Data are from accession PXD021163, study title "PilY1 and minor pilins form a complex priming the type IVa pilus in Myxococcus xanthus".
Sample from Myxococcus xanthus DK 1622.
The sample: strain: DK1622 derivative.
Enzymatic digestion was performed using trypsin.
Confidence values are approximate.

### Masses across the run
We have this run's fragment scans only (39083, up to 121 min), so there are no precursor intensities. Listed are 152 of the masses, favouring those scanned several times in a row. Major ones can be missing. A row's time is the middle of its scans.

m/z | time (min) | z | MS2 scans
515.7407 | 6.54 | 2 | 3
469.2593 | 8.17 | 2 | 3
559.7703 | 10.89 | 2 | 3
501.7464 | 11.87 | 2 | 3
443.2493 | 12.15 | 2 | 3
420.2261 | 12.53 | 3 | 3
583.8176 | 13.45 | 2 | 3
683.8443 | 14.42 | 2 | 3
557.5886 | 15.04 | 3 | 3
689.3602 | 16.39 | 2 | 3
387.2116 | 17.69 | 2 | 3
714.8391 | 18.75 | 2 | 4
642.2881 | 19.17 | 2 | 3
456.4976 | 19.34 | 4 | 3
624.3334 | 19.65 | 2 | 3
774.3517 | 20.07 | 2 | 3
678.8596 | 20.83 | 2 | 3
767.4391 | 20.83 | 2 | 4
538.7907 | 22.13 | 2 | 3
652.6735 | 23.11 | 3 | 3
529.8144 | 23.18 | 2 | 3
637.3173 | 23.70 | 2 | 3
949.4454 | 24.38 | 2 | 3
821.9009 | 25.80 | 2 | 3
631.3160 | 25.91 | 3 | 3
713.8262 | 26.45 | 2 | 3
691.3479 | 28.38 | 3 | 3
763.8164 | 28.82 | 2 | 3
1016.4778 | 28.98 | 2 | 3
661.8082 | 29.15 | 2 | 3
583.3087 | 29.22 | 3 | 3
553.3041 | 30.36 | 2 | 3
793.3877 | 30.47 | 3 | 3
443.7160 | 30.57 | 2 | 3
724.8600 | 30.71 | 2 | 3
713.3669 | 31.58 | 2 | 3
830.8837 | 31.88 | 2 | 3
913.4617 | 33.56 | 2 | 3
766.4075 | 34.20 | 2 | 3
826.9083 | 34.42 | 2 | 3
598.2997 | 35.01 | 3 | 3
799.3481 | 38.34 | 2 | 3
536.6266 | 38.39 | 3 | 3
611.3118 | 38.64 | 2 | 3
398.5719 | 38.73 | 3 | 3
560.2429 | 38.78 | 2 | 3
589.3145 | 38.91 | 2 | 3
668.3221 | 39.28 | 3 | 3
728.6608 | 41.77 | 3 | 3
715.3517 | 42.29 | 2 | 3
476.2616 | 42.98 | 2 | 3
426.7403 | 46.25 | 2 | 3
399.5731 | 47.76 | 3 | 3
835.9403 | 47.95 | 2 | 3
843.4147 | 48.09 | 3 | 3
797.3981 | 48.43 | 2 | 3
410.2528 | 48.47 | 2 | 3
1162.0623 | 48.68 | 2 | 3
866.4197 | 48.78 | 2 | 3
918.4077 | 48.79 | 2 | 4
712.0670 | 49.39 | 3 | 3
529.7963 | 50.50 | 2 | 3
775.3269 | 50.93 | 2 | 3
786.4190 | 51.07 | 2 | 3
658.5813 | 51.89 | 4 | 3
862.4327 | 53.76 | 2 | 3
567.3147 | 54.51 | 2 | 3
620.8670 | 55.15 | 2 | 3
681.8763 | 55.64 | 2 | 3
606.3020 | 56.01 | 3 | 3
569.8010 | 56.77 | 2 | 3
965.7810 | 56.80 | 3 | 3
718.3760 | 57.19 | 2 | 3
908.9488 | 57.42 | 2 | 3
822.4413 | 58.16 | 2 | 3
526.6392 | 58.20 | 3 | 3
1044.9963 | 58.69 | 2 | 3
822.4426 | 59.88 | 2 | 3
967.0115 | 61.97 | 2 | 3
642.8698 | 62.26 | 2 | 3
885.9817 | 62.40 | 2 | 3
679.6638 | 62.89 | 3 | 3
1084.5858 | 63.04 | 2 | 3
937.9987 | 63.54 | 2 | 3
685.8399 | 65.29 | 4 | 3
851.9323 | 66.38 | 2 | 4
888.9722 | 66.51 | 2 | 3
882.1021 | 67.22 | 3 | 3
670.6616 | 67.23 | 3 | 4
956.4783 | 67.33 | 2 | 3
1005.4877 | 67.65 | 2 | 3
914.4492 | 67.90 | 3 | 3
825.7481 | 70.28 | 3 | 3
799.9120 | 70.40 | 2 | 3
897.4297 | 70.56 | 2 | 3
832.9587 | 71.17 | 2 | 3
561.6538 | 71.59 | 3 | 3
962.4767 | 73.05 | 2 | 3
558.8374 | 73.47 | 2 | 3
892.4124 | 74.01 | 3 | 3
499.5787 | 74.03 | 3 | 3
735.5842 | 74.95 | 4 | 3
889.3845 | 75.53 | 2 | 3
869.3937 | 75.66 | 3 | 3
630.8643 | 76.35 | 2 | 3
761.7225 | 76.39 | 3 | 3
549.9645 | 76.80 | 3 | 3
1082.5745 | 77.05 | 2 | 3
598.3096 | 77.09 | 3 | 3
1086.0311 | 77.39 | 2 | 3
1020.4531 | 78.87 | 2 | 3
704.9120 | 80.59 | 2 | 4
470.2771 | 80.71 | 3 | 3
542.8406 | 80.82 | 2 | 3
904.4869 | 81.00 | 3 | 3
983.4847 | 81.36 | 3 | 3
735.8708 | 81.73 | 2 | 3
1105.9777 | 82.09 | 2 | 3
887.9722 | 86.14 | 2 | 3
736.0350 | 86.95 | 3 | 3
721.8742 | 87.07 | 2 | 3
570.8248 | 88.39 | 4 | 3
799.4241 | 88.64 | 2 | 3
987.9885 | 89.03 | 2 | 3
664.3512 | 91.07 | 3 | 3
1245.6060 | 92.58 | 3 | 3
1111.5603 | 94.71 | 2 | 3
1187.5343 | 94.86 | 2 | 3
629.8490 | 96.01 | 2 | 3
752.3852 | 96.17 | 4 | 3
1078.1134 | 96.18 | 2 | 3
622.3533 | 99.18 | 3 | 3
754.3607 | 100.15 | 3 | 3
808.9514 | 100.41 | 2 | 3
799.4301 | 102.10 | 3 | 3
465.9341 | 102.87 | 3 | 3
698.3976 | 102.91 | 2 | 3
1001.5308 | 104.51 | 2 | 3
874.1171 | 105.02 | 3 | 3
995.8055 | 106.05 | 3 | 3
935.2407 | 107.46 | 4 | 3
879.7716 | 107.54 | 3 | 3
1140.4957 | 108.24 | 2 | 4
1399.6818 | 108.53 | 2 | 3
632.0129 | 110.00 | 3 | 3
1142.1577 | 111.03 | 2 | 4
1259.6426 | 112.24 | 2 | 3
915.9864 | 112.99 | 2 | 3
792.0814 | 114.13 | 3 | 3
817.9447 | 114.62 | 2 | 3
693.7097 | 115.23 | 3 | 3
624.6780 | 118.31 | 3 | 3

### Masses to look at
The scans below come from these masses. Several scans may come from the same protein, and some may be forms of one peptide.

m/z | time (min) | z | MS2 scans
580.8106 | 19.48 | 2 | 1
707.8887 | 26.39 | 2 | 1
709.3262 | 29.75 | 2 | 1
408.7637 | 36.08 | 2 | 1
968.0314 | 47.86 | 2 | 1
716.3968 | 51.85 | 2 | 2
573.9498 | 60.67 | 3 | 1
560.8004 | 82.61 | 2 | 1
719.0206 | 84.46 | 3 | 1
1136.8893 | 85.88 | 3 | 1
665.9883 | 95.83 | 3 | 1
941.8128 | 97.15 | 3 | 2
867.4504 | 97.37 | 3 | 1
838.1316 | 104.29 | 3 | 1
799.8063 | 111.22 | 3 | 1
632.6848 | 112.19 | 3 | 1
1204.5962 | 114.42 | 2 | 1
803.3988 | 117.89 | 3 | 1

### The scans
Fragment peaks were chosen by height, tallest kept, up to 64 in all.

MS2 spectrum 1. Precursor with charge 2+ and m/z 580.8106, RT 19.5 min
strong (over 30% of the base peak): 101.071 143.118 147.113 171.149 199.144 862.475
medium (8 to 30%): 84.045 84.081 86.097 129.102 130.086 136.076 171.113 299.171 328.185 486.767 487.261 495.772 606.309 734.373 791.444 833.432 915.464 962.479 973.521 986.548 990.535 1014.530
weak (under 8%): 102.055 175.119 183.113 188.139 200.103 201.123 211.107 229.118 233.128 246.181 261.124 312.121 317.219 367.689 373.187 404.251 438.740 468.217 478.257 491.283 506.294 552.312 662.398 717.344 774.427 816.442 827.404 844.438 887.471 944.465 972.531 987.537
Assignments: 147.11: y1 | 246.18: y2 | 317.22: y3 | 404.25: y4 | 491.28: y5 | 606.31: y6 | 734.37: y7 | 367.69: y7²⁺ | 833.43: y8 | 962.48: y9 | 199.14: b2 | 328.19: b3 | 129.10: y1-H2O | 130.09: y1-NH3 | 717.34: y7-NH3 | 944.47: y9-H2O | 171.15: a2 | 84.05: E-H2O immonium | 84.08: K-NH3 immonium | 101.07: Q immonium | 102.06: E immonium
Putative peptide: VVEVQDSSAVK, 99%
Further peaks fit a co-eluting peptide: GIQAERPYVK (2+, m/z 580.82): 171.11: b2 | 299.17: b3 | 506.29: y4 | 662.40: y5 | 791.44: y6 | 862.48: y7 | 915.46: b8 | 990.54: y8 | 1014.53: b9

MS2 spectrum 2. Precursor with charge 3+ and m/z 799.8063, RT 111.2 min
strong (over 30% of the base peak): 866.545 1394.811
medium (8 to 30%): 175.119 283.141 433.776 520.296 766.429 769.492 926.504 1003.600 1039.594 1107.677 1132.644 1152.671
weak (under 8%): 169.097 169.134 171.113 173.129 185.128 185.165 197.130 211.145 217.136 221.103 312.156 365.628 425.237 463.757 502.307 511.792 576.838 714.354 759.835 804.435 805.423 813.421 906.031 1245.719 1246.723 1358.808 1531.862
Assignments: 175.12: y1 | 769.49: y7 | 866.55: y8 | 433.78: y8²⁺ | 1003.60: y9 | 502.31: y9²⁺ | 1132.64: y10 | 1245.72: y11 | 1358.81: y12 | 714.35: b7 | 813.42: b8 | 926.50: b9 | 463.76: b9²⁺ | 1039.59: b10 | 520.30: b10²⁺ | 1152.67: b11 | 576.84: b11²⁺ | 1394.81: b13 | 1531.86: b14 | 766.43: b14²⁺ | 511.79: b10-NH3²⁺ | 171.11: int. GL | 211.15: int. PI | 1246.72: y11 13C
Putative peptide: RQGLSGDVLLLLEHPPILTLGR, 90%

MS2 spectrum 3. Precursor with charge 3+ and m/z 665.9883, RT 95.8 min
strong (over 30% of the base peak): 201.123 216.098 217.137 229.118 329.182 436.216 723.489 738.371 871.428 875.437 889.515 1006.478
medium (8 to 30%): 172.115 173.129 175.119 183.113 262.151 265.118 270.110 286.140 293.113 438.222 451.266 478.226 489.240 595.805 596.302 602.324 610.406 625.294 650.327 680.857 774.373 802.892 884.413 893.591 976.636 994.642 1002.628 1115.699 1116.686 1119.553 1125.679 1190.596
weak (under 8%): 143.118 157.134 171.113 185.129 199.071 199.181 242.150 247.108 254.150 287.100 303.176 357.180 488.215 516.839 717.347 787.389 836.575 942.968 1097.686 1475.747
Assignments: 175.12: y1 | 262.15: y2 | 478.23: y4 | 625.29: y5 | 875.44: y7 | 438.22: y7²⁺ | 1006.48: y8 | 1119.55: y9 | 1190.60: y10 | 595.81: y10²⁺ | 680.86: y12²⁺ | 802.89: y14²⁺ | 229.12: b2 | 201.12: a2 | 242.15: int. GLA | 286.14: int. DGL | 357.18: int. DGLA | 596.30: y10²⁺ 13C
Putative peptide: VEYEDGLALMHLFSESR, 99%

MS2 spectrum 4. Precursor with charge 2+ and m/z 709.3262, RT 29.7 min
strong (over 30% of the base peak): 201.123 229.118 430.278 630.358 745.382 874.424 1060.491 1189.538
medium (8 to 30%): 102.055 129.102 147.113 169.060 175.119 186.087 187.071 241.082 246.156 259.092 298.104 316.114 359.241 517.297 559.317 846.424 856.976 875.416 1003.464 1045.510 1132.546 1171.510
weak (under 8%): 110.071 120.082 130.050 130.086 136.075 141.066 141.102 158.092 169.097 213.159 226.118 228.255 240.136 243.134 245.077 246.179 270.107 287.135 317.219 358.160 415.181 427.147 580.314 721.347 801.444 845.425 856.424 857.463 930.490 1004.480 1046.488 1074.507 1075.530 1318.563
Assignments: 175.12: y1 | 246.16: y2 | 359.24: y3 | 430.28: y4 | 559.32: y5 | 630.36: y6 | 745.38: y7 | 874.42: y8 | 1003.46: y9 | 1060.49: y10 | 1189.54: y11 | 1318.56: y12 | 229.12: b2 | 358.16: b3 | 415.18: b4 | 158.09: y1-NH3 | 856.42: y8-H2O | 1171.51: y11-H2O | 201.12: a2 | 169.06: int. EG-H2O | 187.07: int. EG | 241.08: int. EE-H2O | 245.08: int. ED | 259.09: int. EE | 298.10: int. EEG-H2O | 316.11: int. EEG | 102.06: E immonium
Putative peptide: VEEGEEDAEALAR, 99%

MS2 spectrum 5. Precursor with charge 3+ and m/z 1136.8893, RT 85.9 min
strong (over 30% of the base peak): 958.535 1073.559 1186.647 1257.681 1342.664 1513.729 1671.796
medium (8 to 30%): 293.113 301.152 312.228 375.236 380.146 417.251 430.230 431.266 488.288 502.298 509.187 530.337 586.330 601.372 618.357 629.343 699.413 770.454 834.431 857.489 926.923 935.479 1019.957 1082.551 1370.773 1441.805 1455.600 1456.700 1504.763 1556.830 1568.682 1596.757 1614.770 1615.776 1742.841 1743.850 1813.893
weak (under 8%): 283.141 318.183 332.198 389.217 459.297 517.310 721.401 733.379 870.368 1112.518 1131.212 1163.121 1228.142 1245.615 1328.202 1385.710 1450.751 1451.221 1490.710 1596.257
Assignments: 430.23: y4 | 586.33: y5 | 699.41: y6 | 770.45: y7 | 857.49: y8 | 958.54: y9 | 1073.56: y10 | 1186.65: y11 | 1257.68: y12 | 629.34: y12²⁺ | 1370.77: y13 | 1441.81: y14 | 721.40: y14²⁺ | 1556.83: y15 | 1163.12: y22²⁺ | 1450.75: y27²⁺ | 380.15: b3 | 509.19: b4 | 1455.60: b12 | 1568.68: b13 | 870.37: b15²⁺ | 926.92: b16²⁺ | 1019.96: b18²⁺ | 1596.26: b29²⁺ | 1131.21: precursor-NH3³⁺ | 293.11: int. EY | 1596.76: b29²⁺ 13C
Putative peptide: SEYEMDSLEKDQIGNIDALALDTSAIRPDAK, 99%
Further peaks fit a co-eluting peptide: VVIFAAGTGNPYFTTDTAASLR (2+, m/z 1136.58): 312.23: b3 | 375.24: y3 | 459.30: b4 | 517.31: y5 | 530.34: b5 | 601.37: b6 | 618.36: y6 | 834.43: y8 | 935.48: y9 | 1082.55: y10 | 1245.62: y11 | 1342.66: y12 | 1456.70: y13 | 1513.73: y14 | 1614.77: y15 | 1671.80: y16 | 1742.84: y17

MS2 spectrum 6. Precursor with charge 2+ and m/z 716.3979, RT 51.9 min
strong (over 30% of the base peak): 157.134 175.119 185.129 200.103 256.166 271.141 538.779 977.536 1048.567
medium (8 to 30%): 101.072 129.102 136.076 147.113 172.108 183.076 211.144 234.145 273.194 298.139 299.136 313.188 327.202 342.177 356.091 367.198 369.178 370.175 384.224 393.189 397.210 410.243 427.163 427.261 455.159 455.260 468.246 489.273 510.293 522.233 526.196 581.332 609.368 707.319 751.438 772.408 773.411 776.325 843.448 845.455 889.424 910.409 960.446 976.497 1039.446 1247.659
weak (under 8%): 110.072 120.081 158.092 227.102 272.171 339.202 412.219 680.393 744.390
Assignments: 147.11: y1 | 234.15: y2 | 397.21: y3 | 510.29: y4 | 609.37: y5 | 680.39: y6 | 751.44: y7 | 977.54: y9 | 489.27: y9²⁺ | 1048.57: y10 | 1247.66: y12 | 185.13: b2 | 256.17: b3 | 384.22: b4 | 455.26: b5 | 129.10: y1-H2O | 367.20: b4-NH3 | 157.13: a2 | 172.11: int. AQ-CO | 200.10: int. AQ | 227.10: int. PE | 271.14: int. AQA | 298.14: int. APE | 313.19: int. IAQ | 369.18: int. APEA | 468.25: int. PEAAV | 581.33: int. PEAAVL | 101.07: Q immonium | 136.08: Y immonium
Putative peptide: AIAQAPEAAVLYSK, 99%

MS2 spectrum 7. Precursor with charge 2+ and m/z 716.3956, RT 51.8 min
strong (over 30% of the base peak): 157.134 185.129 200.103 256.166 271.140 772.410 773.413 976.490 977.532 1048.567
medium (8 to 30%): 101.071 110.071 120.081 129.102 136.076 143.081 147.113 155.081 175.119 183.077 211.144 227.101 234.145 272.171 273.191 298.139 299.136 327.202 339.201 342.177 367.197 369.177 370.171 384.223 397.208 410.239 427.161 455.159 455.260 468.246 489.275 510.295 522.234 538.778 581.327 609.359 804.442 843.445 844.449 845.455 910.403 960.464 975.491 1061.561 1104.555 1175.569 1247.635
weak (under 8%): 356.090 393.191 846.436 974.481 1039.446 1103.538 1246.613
The same precursor as scan 6 and at about the same time. Shared peaks include scan 6's b5, y1, y2, y3, y4, y5, y9 and y10.
Assignments: 147.11: y1 | 234.15: y2 | 397.21: y3 | 510.30: y4 | 609.36: y5 | 977.53: y9 | 1048.57: y10 | 185.13: b2 | 256.17: b3 | 384.22: b4 | 455.26: b5 | 129.10: y1-H2O | 367.20: b4-NH3 | 157.13: a2 | 271.14: int. AQA | 298.14: int. APE | 369.18: int. APEA | 468.25: int. PEAAV | 581.33: int. PEAAVL | 101.07: Q immonium | 136.08: Y immonium
Putative peptide: AIAQAPEAAVLYSK, 99%

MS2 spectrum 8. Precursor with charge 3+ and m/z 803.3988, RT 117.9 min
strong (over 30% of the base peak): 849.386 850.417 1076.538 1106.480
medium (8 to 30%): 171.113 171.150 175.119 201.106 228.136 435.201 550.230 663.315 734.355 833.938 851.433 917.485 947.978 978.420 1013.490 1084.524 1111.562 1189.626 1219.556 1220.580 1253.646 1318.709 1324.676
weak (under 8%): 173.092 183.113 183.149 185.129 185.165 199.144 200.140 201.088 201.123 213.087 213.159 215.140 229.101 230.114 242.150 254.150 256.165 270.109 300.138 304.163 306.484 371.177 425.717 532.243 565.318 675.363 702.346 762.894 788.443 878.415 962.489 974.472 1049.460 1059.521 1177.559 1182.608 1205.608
Assignments: 175.12: y1 | 304.16: y2 | 435.20: y3 | 550.23: y4 | 663.32: y5 | 734.36: y6 | 849.39: y7 | 978.42: y8 | 1049.46: y9 | 1106.48: y10 | 1219.56: y11 | 199.14: b2 | 256.17: b3 | 702.35: b7 | 962.49: b9 | 1076.54: b10 | 1189.63: b11 | 1059.52: b10-NH3 | 171.15: a2 | 171.11: int. LG | 173.09: int. AE-CO | 185.13: int. AI | 200.14: int. LN-CO | 201.09: int. AE | 213.09: int. PD | 228.14: int. LN | 242.15: int. LGA | 254.15: int. VGP | 270.11: int. GPD
Putative peptide: VVGPDYAFLNLLGAEDAIDMER, 99%
Further peaks fit a co-eluting peptide: MKVGFIGLGNMGLPMAASLAAAGHELTVWNR (4+, m/z 803.92): 675.36: y5 | 788.44: y6 | 917.49: y7 | 1111.56: y9 | 1182.61: y10 | 1253.65: y11 | 1318.71: b13 | 1324.68: y12

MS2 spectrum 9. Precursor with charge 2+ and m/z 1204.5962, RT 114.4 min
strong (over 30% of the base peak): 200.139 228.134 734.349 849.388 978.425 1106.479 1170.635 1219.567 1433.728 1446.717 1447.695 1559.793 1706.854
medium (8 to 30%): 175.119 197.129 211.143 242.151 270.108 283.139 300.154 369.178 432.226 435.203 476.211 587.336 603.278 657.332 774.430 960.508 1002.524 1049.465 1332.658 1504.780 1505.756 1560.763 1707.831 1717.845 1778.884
Same neutral mass as scan 8, at another charge, but 3 min earlier. Shared peaks include that scan's y1, y3, y6, y7, y8, y9, y10 and y11.
Assignments: 175.12: y1 | 435.20: y3 | 734.35: y6 | 849.39: y7 | 978.43: y8 | 1049.47: y9 | 1106.48: y10 | 1219.57: y11 | 1332.66: y12 | 1446.72: y13 | 1706.85: y15 | 1559.79: b15 | 200.14: int. LN-CO | 228.13: int. LN | 242.15: int. LGA | 270.11: int. GPD | 300.15: int. DAI | 369.18: int. VGPD
Putative peptide: VVGPDYAFLNLLGAEDAIDMER, 99%

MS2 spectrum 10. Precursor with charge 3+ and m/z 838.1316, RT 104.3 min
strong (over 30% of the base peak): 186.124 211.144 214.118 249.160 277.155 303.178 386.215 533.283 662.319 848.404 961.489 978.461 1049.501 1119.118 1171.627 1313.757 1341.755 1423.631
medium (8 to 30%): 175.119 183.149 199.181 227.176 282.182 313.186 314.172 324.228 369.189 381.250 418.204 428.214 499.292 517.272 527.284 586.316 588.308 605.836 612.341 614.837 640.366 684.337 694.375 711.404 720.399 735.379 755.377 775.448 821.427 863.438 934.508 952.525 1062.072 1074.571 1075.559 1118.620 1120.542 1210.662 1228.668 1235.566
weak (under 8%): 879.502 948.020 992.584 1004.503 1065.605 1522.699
Assignments: 175.12: y1 | 386.22: y4 | 533.28: y5 | 848.40: y7 | 961.49: y8 | 1074.57: y9 | 1171.63: y10 | 586.32: y10²⁺ | 1062.07: y19²⁺ | 1118.62: y20²⁺ | 277.16: b2 | 775.45: b6 | 1228.67: b11 | 614.84: b11²⁺ | 1341.76: b12 | 369.19: y4-NH3 | 952.53: b8-NH3 | 527.28: b9-NH3²⁺ | 1210.66: b11-H2O | 605.84: b11-H2O²⁺ | 249.16: a2 | 1313.76: a12 | 183.15: int. LP-CO | 199.18: int. LI-CO | 211.14: int. LP | 227.18: int. LI | 324.23: int. LPL | 1119.12: y20²⁺ 13C
Putative peptide: YLITQRPPTASLPLLWEFPGGR, 99%
Further peaks fit a co-eluting peptide: NVVDVLAPALVGMDAADQFAVDQR (3+, m/z 838.76): 214.12: b2 | 303.18: y2 | 313.19: b3 | 418.20: y3 | 428.21: b4 | 517.27: y4 | 588.31: y5 | 640.37: b6 | 711.40: b7 | 735.38: y6 | 863.44: y7 | 978.46: y8 | 992.58: b10 | 1049.50: y9 | 1120.54: y10 | 1235.57: y11 | 1423.63: y13 | 1522.70: y14

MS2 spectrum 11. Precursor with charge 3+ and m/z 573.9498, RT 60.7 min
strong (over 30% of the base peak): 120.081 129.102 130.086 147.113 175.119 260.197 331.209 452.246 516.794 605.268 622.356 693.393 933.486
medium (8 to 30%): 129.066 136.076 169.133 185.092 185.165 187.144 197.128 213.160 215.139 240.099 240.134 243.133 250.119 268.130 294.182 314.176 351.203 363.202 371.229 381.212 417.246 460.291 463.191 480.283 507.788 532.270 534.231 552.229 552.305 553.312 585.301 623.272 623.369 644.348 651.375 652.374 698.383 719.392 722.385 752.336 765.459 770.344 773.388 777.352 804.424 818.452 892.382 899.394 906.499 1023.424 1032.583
Assignments: 147.11: y1 | 294.18: y2 | 351.20: y3 | 452.25: y4 | 622.36: y6 | 693.39: y7 | 623.27: b6 | 770.34: b7 | 899.39: b8 | 129.10: y1-H2O | 130.09: y1-NH3 | 804.42: y8-NH3 | 463.19: b4-H2O | 534.23: b5-H2O | 605.27: b6-H2O | 752.34: b7-H2O | 120.08: F immonium
Putative peptide: EDVHAAFEQAGLTGFK, 99%

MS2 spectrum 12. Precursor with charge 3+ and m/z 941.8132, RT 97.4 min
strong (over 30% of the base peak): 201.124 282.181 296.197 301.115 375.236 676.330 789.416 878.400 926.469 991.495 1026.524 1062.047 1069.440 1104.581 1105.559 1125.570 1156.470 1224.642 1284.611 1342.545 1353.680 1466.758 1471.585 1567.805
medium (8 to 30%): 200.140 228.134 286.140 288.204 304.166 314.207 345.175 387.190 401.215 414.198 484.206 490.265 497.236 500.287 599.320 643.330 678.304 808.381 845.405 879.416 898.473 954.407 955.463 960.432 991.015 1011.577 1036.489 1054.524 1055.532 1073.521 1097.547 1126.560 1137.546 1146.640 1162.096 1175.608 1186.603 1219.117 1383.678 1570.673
Assignments: 304.17: y2 | 401.22: y3 | 845.41: y7 | 960.43: y8 | 1073.52: y9 | 1186.60: y10 | 599.32: b5 | 1466.76: b14 | 414.20: y7-H2O²⁺ | 991.02: y19-NH3²⁺ | 1055.53: y20-NH3²⁺ | 808.38: b7-NH3
Putative peptide: REELAPELTALGADAVLLDSDELPER isolated at M+1, 20% / R[+0.9840]EELAPELTALGADAVLLDSDELPER, 10%
The 1 Da shift has two readings: isotope or deamidation.

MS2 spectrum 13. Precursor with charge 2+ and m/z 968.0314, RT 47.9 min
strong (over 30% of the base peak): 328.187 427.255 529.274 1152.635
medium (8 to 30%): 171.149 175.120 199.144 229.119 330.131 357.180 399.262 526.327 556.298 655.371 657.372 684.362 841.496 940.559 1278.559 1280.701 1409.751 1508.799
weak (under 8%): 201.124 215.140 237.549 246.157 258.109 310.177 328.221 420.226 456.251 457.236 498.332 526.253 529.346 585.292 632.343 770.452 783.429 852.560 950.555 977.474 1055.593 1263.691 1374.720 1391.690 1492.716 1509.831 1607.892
Assignments: 175.12: y1 | 246.16: y2 | 529.27: y5 | 657.37: y6 | 770.45: y7 | 841.50: y8 | 940.56: y9 | 1055.59: y10 | 1152.64: y11 | 1280.70: y12 | 1409.75: y13 | 1508.80: y14 | 1607.89: y15 | 199.14: b2 | 328.19: b3 | 427.26: b4 | 526.33: b5 | 655.37: b6 | 783.43: b7 | 1263.69: y12-NH3 | 632.34: y12-NH3²⁺ | 310.18: b3-H2O | 171.15: a2 | 399.26: a4 | 498.33: a5 | 201.12: int. VE-CO | 229.12: int. VE | 258.11: int. EQ | 357.18: int. VEQ | 456.25: int. VVEQ
Putative peptide: VVEVVEQPDVALKPGEAR, 99%

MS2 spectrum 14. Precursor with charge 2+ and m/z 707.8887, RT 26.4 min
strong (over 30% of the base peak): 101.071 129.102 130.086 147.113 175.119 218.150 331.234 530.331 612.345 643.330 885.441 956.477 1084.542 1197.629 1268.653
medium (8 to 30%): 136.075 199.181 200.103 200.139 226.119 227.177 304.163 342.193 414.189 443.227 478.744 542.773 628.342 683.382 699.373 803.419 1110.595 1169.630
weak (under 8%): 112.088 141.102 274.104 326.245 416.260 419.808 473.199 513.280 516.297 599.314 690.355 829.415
Assignments: 147.11: y1 | 218.15: y2 | 331.23: y3 | 530.33: y5 | 803.42: y8 | 513.28: b4 | 612.35: b5 | 683.38: b6 | 342.19: b6²⁺ | 885.44: b8 | 443.23: b8²⁺ | 956.48: b9 | 478.74: b9²⁺ | 1084.54: b10 | 542.77: b10²⁺ | 1197.63: b11 | 599.31: b11²⁺ | 1268.65: b12 | 129.10: y1-H2O | 130.09: y1-NH3 | 200.14: y2-H2O | 1169.63: a11 | 699.37: precursor-NH3²⁺ | 200.10: int. AQ | 274.10: int. ASD | 101.07: Q immonium | 112.09: R-NH3 immonium
Putative peptide: RENIVASDAQLAK, 99%

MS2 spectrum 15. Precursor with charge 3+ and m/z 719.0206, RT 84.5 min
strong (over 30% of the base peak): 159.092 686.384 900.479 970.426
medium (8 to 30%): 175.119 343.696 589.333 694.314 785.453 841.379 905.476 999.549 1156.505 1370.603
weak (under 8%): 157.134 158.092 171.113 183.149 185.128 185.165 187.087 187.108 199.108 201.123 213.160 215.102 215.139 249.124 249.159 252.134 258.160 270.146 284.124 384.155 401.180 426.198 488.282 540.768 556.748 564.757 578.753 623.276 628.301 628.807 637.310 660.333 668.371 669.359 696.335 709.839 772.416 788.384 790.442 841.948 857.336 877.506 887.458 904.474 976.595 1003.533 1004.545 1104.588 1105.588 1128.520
Assignments: 175.12: y1 | 488.28: y4 | 589.33: y5 | 686.38: y6 | 343.70: y6²⁺ | 785.45: y7 | 900.48: y8 | 999.55: y9 | 171.11: b2 | 623.28: b6 | 694.31: b7 | 841.38: b8 | 970.43: b9 | 1156.51: b10 | 578.75: b10²⁺ | 1370.60: b12 | 158.09: y1-NH3 | 668.37: y6-H2O | 669.36: y6-NH3 | 157.13: int. AL-CO | 185.13: int. AL | 187.11: int. VD-CO | 199.11: int. PT | 215.10: int. VD | 252.13: int. PTA-H2O | 270.15: int. PTA | 401.18: int. WVD | 159.09: W immonium
Putative peptide: LGAEHDAFEWVDVPTALER, 99%

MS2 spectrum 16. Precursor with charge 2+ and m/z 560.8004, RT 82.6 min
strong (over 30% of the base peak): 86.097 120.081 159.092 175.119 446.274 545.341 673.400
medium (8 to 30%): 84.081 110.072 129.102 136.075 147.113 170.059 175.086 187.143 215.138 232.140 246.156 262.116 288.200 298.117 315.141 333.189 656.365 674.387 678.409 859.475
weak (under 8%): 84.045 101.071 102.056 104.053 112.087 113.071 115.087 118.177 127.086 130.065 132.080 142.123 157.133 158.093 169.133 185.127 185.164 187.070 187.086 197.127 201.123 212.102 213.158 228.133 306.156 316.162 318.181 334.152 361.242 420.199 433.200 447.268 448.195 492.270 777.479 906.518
Assignments: 175.12: y1 | 232.14: y2 | 333.19: y3 | 446.27: y4 | 545.34: y5 | 673.40: y6 | 859.48: y7 | 262.12: b3 | 448.20: b4 | 158.09: y1-NH3 | 316.16: y3-NH3 | 656.37: y6-NH3 | 185.16: int. VL-CO | 187.14: int. LT-CO | 197.13: int. LT-H2O | 213.16: int. VL | 215.14: int. LT | 228.13: int. QV | 84.05: Q-NH3 immonium | 86.10: L/I immonium | 101.07: Q immonium | 112.09: R-NH3 immonium | 120.08: F immonium | 159.09: W immonium
Putative peptide: GGFWQVLTGR, 99%

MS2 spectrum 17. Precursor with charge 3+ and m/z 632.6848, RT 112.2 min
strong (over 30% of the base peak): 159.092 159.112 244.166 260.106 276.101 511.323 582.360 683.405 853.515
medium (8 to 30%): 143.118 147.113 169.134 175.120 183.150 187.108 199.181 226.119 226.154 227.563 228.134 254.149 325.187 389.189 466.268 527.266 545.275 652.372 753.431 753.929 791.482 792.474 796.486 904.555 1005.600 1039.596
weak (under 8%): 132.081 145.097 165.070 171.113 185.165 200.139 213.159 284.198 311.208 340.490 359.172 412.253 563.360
Assignments: 147.11: y1 | 244.17: y2 | 511.32: y5 | 582.36: y6 | 683.41: y7 | 796.49: y8 | 853.52: y9 | 1039.60: y10 | 187.11: b2 | 545.28: b5 | 226.15: y2-H2O | 527.27: b5-H2O | 159.11: a2 | 143.12: int. GI-CO | 171.11: int. GI | 185.17: int. VL-CO | 200.14: int. QV-CO | 213.16: int. VL | 226.12: int. AGP | 228.13: int. QV | 260.11: int. MQ | 284.20: int. VLA | 359.17: int. VMQ | 412.25: int. QVLA | 159.09: W immonium
Putative peptide: SVMQVLAQWGITAGPIPK, 99%

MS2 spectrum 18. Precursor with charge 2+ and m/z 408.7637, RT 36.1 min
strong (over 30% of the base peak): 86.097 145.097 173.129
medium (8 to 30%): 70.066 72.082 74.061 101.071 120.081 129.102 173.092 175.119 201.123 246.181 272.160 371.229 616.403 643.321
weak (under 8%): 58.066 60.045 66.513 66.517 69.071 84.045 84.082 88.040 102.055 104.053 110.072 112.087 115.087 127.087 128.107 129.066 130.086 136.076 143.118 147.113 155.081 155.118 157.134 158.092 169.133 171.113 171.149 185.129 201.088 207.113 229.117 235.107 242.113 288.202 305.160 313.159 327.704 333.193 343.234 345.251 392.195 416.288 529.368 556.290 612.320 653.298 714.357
Assignments: 147.11: y1 | 246.18: y2 | 345.25: y3 | 416.29: y4 | 529.37: y5 | 616.40: y6 | 201.12: b2 | 129.10: y1-H2O | 130.09: y1-NH3 | 74.06: a1 | 173.13: a2 | 143.12: int. AV-CO | 157.13: int. IA-CO | 171.11: int. AV | 185.13: int. IA | 272.16: int. SIA | 371.23: int. VSIA | 60.05: S immonium | 72.08: V immonium | 84.08: K-NH3 immonium | 86.10: L/I immonium
Putative peptide: TVSIAVVK, 99%

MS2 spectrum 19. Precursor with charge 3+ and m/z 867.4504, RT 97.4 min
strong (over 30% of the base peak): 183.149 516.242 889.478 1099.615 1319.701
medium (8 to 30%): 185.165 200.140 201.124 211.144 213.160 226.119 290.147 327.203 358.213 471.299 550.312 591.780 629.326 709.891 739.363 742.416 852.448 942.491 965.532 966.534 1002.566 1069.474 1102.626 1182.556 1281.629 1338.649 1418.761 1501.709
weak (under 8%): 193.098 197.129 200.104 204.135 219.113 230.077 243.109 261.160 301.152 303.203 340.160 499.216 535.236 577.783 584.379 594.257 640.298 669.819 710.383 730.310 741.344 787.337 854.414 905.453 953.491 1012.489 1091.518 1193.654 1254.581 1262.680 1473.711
Assignments: 290.15: y2 | 516.24: y4 | 629.33: y5 | 742.42: y6 | 889.48: y7 | 1002.57: y8 | 1099.62: y9 | 550.31: y9²⁺ | 1262.68: y10 | 1319.70: y11 | 1418.76: y12 | 709.89: y12²⁺ | 230.08: b3 | 730.31: b7 | 787.34: b8 | 1069.47: b11 | 535.24: b11²⁺ | 1182.56: b12 | 591.78: b12²⁺ | 1281.63: b13 | 1338.65: b14 | 669.82: b14²⁺ | 1501.71: b15 | 499.22: y4-NH3 | 1473.71: a15 | 183.15: int. PI-CO | 201.12: int. VT | 211.14: int. PI | 261.16: int. IF | 340.16: int. GPGQ | 358.21: int. PIF | 471.30: int. PIFL | 584.38: int. PIFLL
Putative peptide: GGDVTYHGPGQLVGYPIFLLPEDR, 90%
Further peaks fit a co-eluting peptide: LVNLGC[+57.0215]GTGHPSYVMSSSFANQTIAQIELYSHSANYEVGK (5+, m/z 866.82): 204.14: y2 | 213.16: b2 | 303.20: y3 | 327.20: b3 | 1091.52: y10 | 1254.58: y11

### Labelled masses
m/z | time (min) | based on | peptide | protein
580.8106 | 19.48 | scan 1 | VVEVQDSSAVK | enoyl-[acyl-carrier-protein] reductase (Q1DE16)
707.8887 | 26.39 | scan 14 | RENIVASDAQLAK | lipB
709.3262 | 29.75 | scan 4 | VEEGEEDAEALAR | 8-oxo-dGTP diphosphatase (Q1D4B4)
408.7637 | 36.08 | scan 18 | TVSIAVVK | lipB
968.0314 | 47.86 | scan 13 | VVEVVEQPDVALKPGEAR | enoyl-[acyl-carrier-protein] reductase (Q1DE16)
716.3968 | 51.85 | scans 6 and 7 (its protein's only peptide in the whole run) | AIAQAPEAAVLYSK | Tetratricopeptide repeat protein (Q1D0M8) (rests on one peptide)
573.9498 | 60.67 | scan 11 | EDVHAAFEQAGLTGFK | Immunity MXAN-0049 protein domain-containing protein (Q1DG91)
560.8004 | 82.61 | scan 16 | GGFWQVLTGR | lipB
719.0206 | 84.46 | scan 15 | LGAEHDAFEWVDVPTALER | lipB
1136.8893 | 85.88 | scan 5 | SEYEMDSLEKDQIGNIDALALDTSAIRPDAK | Immunity MXAN-0049 protein domain-containing protein (Q1DG91)
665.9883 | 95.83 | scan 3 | VEYEDGLALMHLFSESR | lipB
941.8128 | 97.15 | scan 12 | REELAPELTALGADAVLLDSDELPER isolated at M+1 (only a guess) | enoyl-[acyl-carrier-protein] reductase (Q1DE16), if the peptide is right
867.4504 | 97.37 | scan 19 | GGDVTYHGPGQLVGYPIFLLPEDR | lipB
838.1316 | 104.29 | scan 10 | YLITQRPPTASLPLLWEFPGGR | 8-oxo-dGTP diphosphatase (Q1D4B4)
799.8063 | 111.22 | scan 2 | RQGLSGDVLLLLEHPPILTLGR | lipB
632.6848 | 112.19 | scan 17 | SVMQVLAQWGITAGPIPK | lipB
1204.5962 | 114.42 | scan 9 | VVGPDYAFLNLLGAEDAIDMER | Immunity MXAN-0049 protein domain-containing protein (Q1DG91)
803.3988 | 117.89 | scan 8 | VVGPDYAFLNLLGAEDAIDMER | Immunity MXAN-0049 protein domain-containing protein (Q1DG91)

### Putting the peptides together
- Scans 1 and 13: 2 peptides of enoyl-[acyl-carrier-protein] reductase (MXAN_0845, Q1DE16). These scans cover residues 15-32 and 70-80 of its 328 residues. Scan 12 may belong here too.
- Scans 2, 3, 14, 15, 16, 17, 18 and 19: 8 peptides of Octanoyltransferase (lipB, Q9X6X4). These scans cover residues 12-50, 54-66, 77-100, 113-130, 228-235, 253-262 and 324-342 of its 357 residues.
- Scans 4 and 10: 2 peptides of 8-oxo-dGTP diphosphatase (MXAN_4335, Q1D4B4). These scans cover residues 20-54 of its 135 residues.
- Scans 5, 8, 9 and 11: 3 peptides of Immunity MXAN-0049 protein domain-containing protein (MXAN_0049, Q1DG91). These scans cover residues 100-152 and 167-182 of its 194 residues.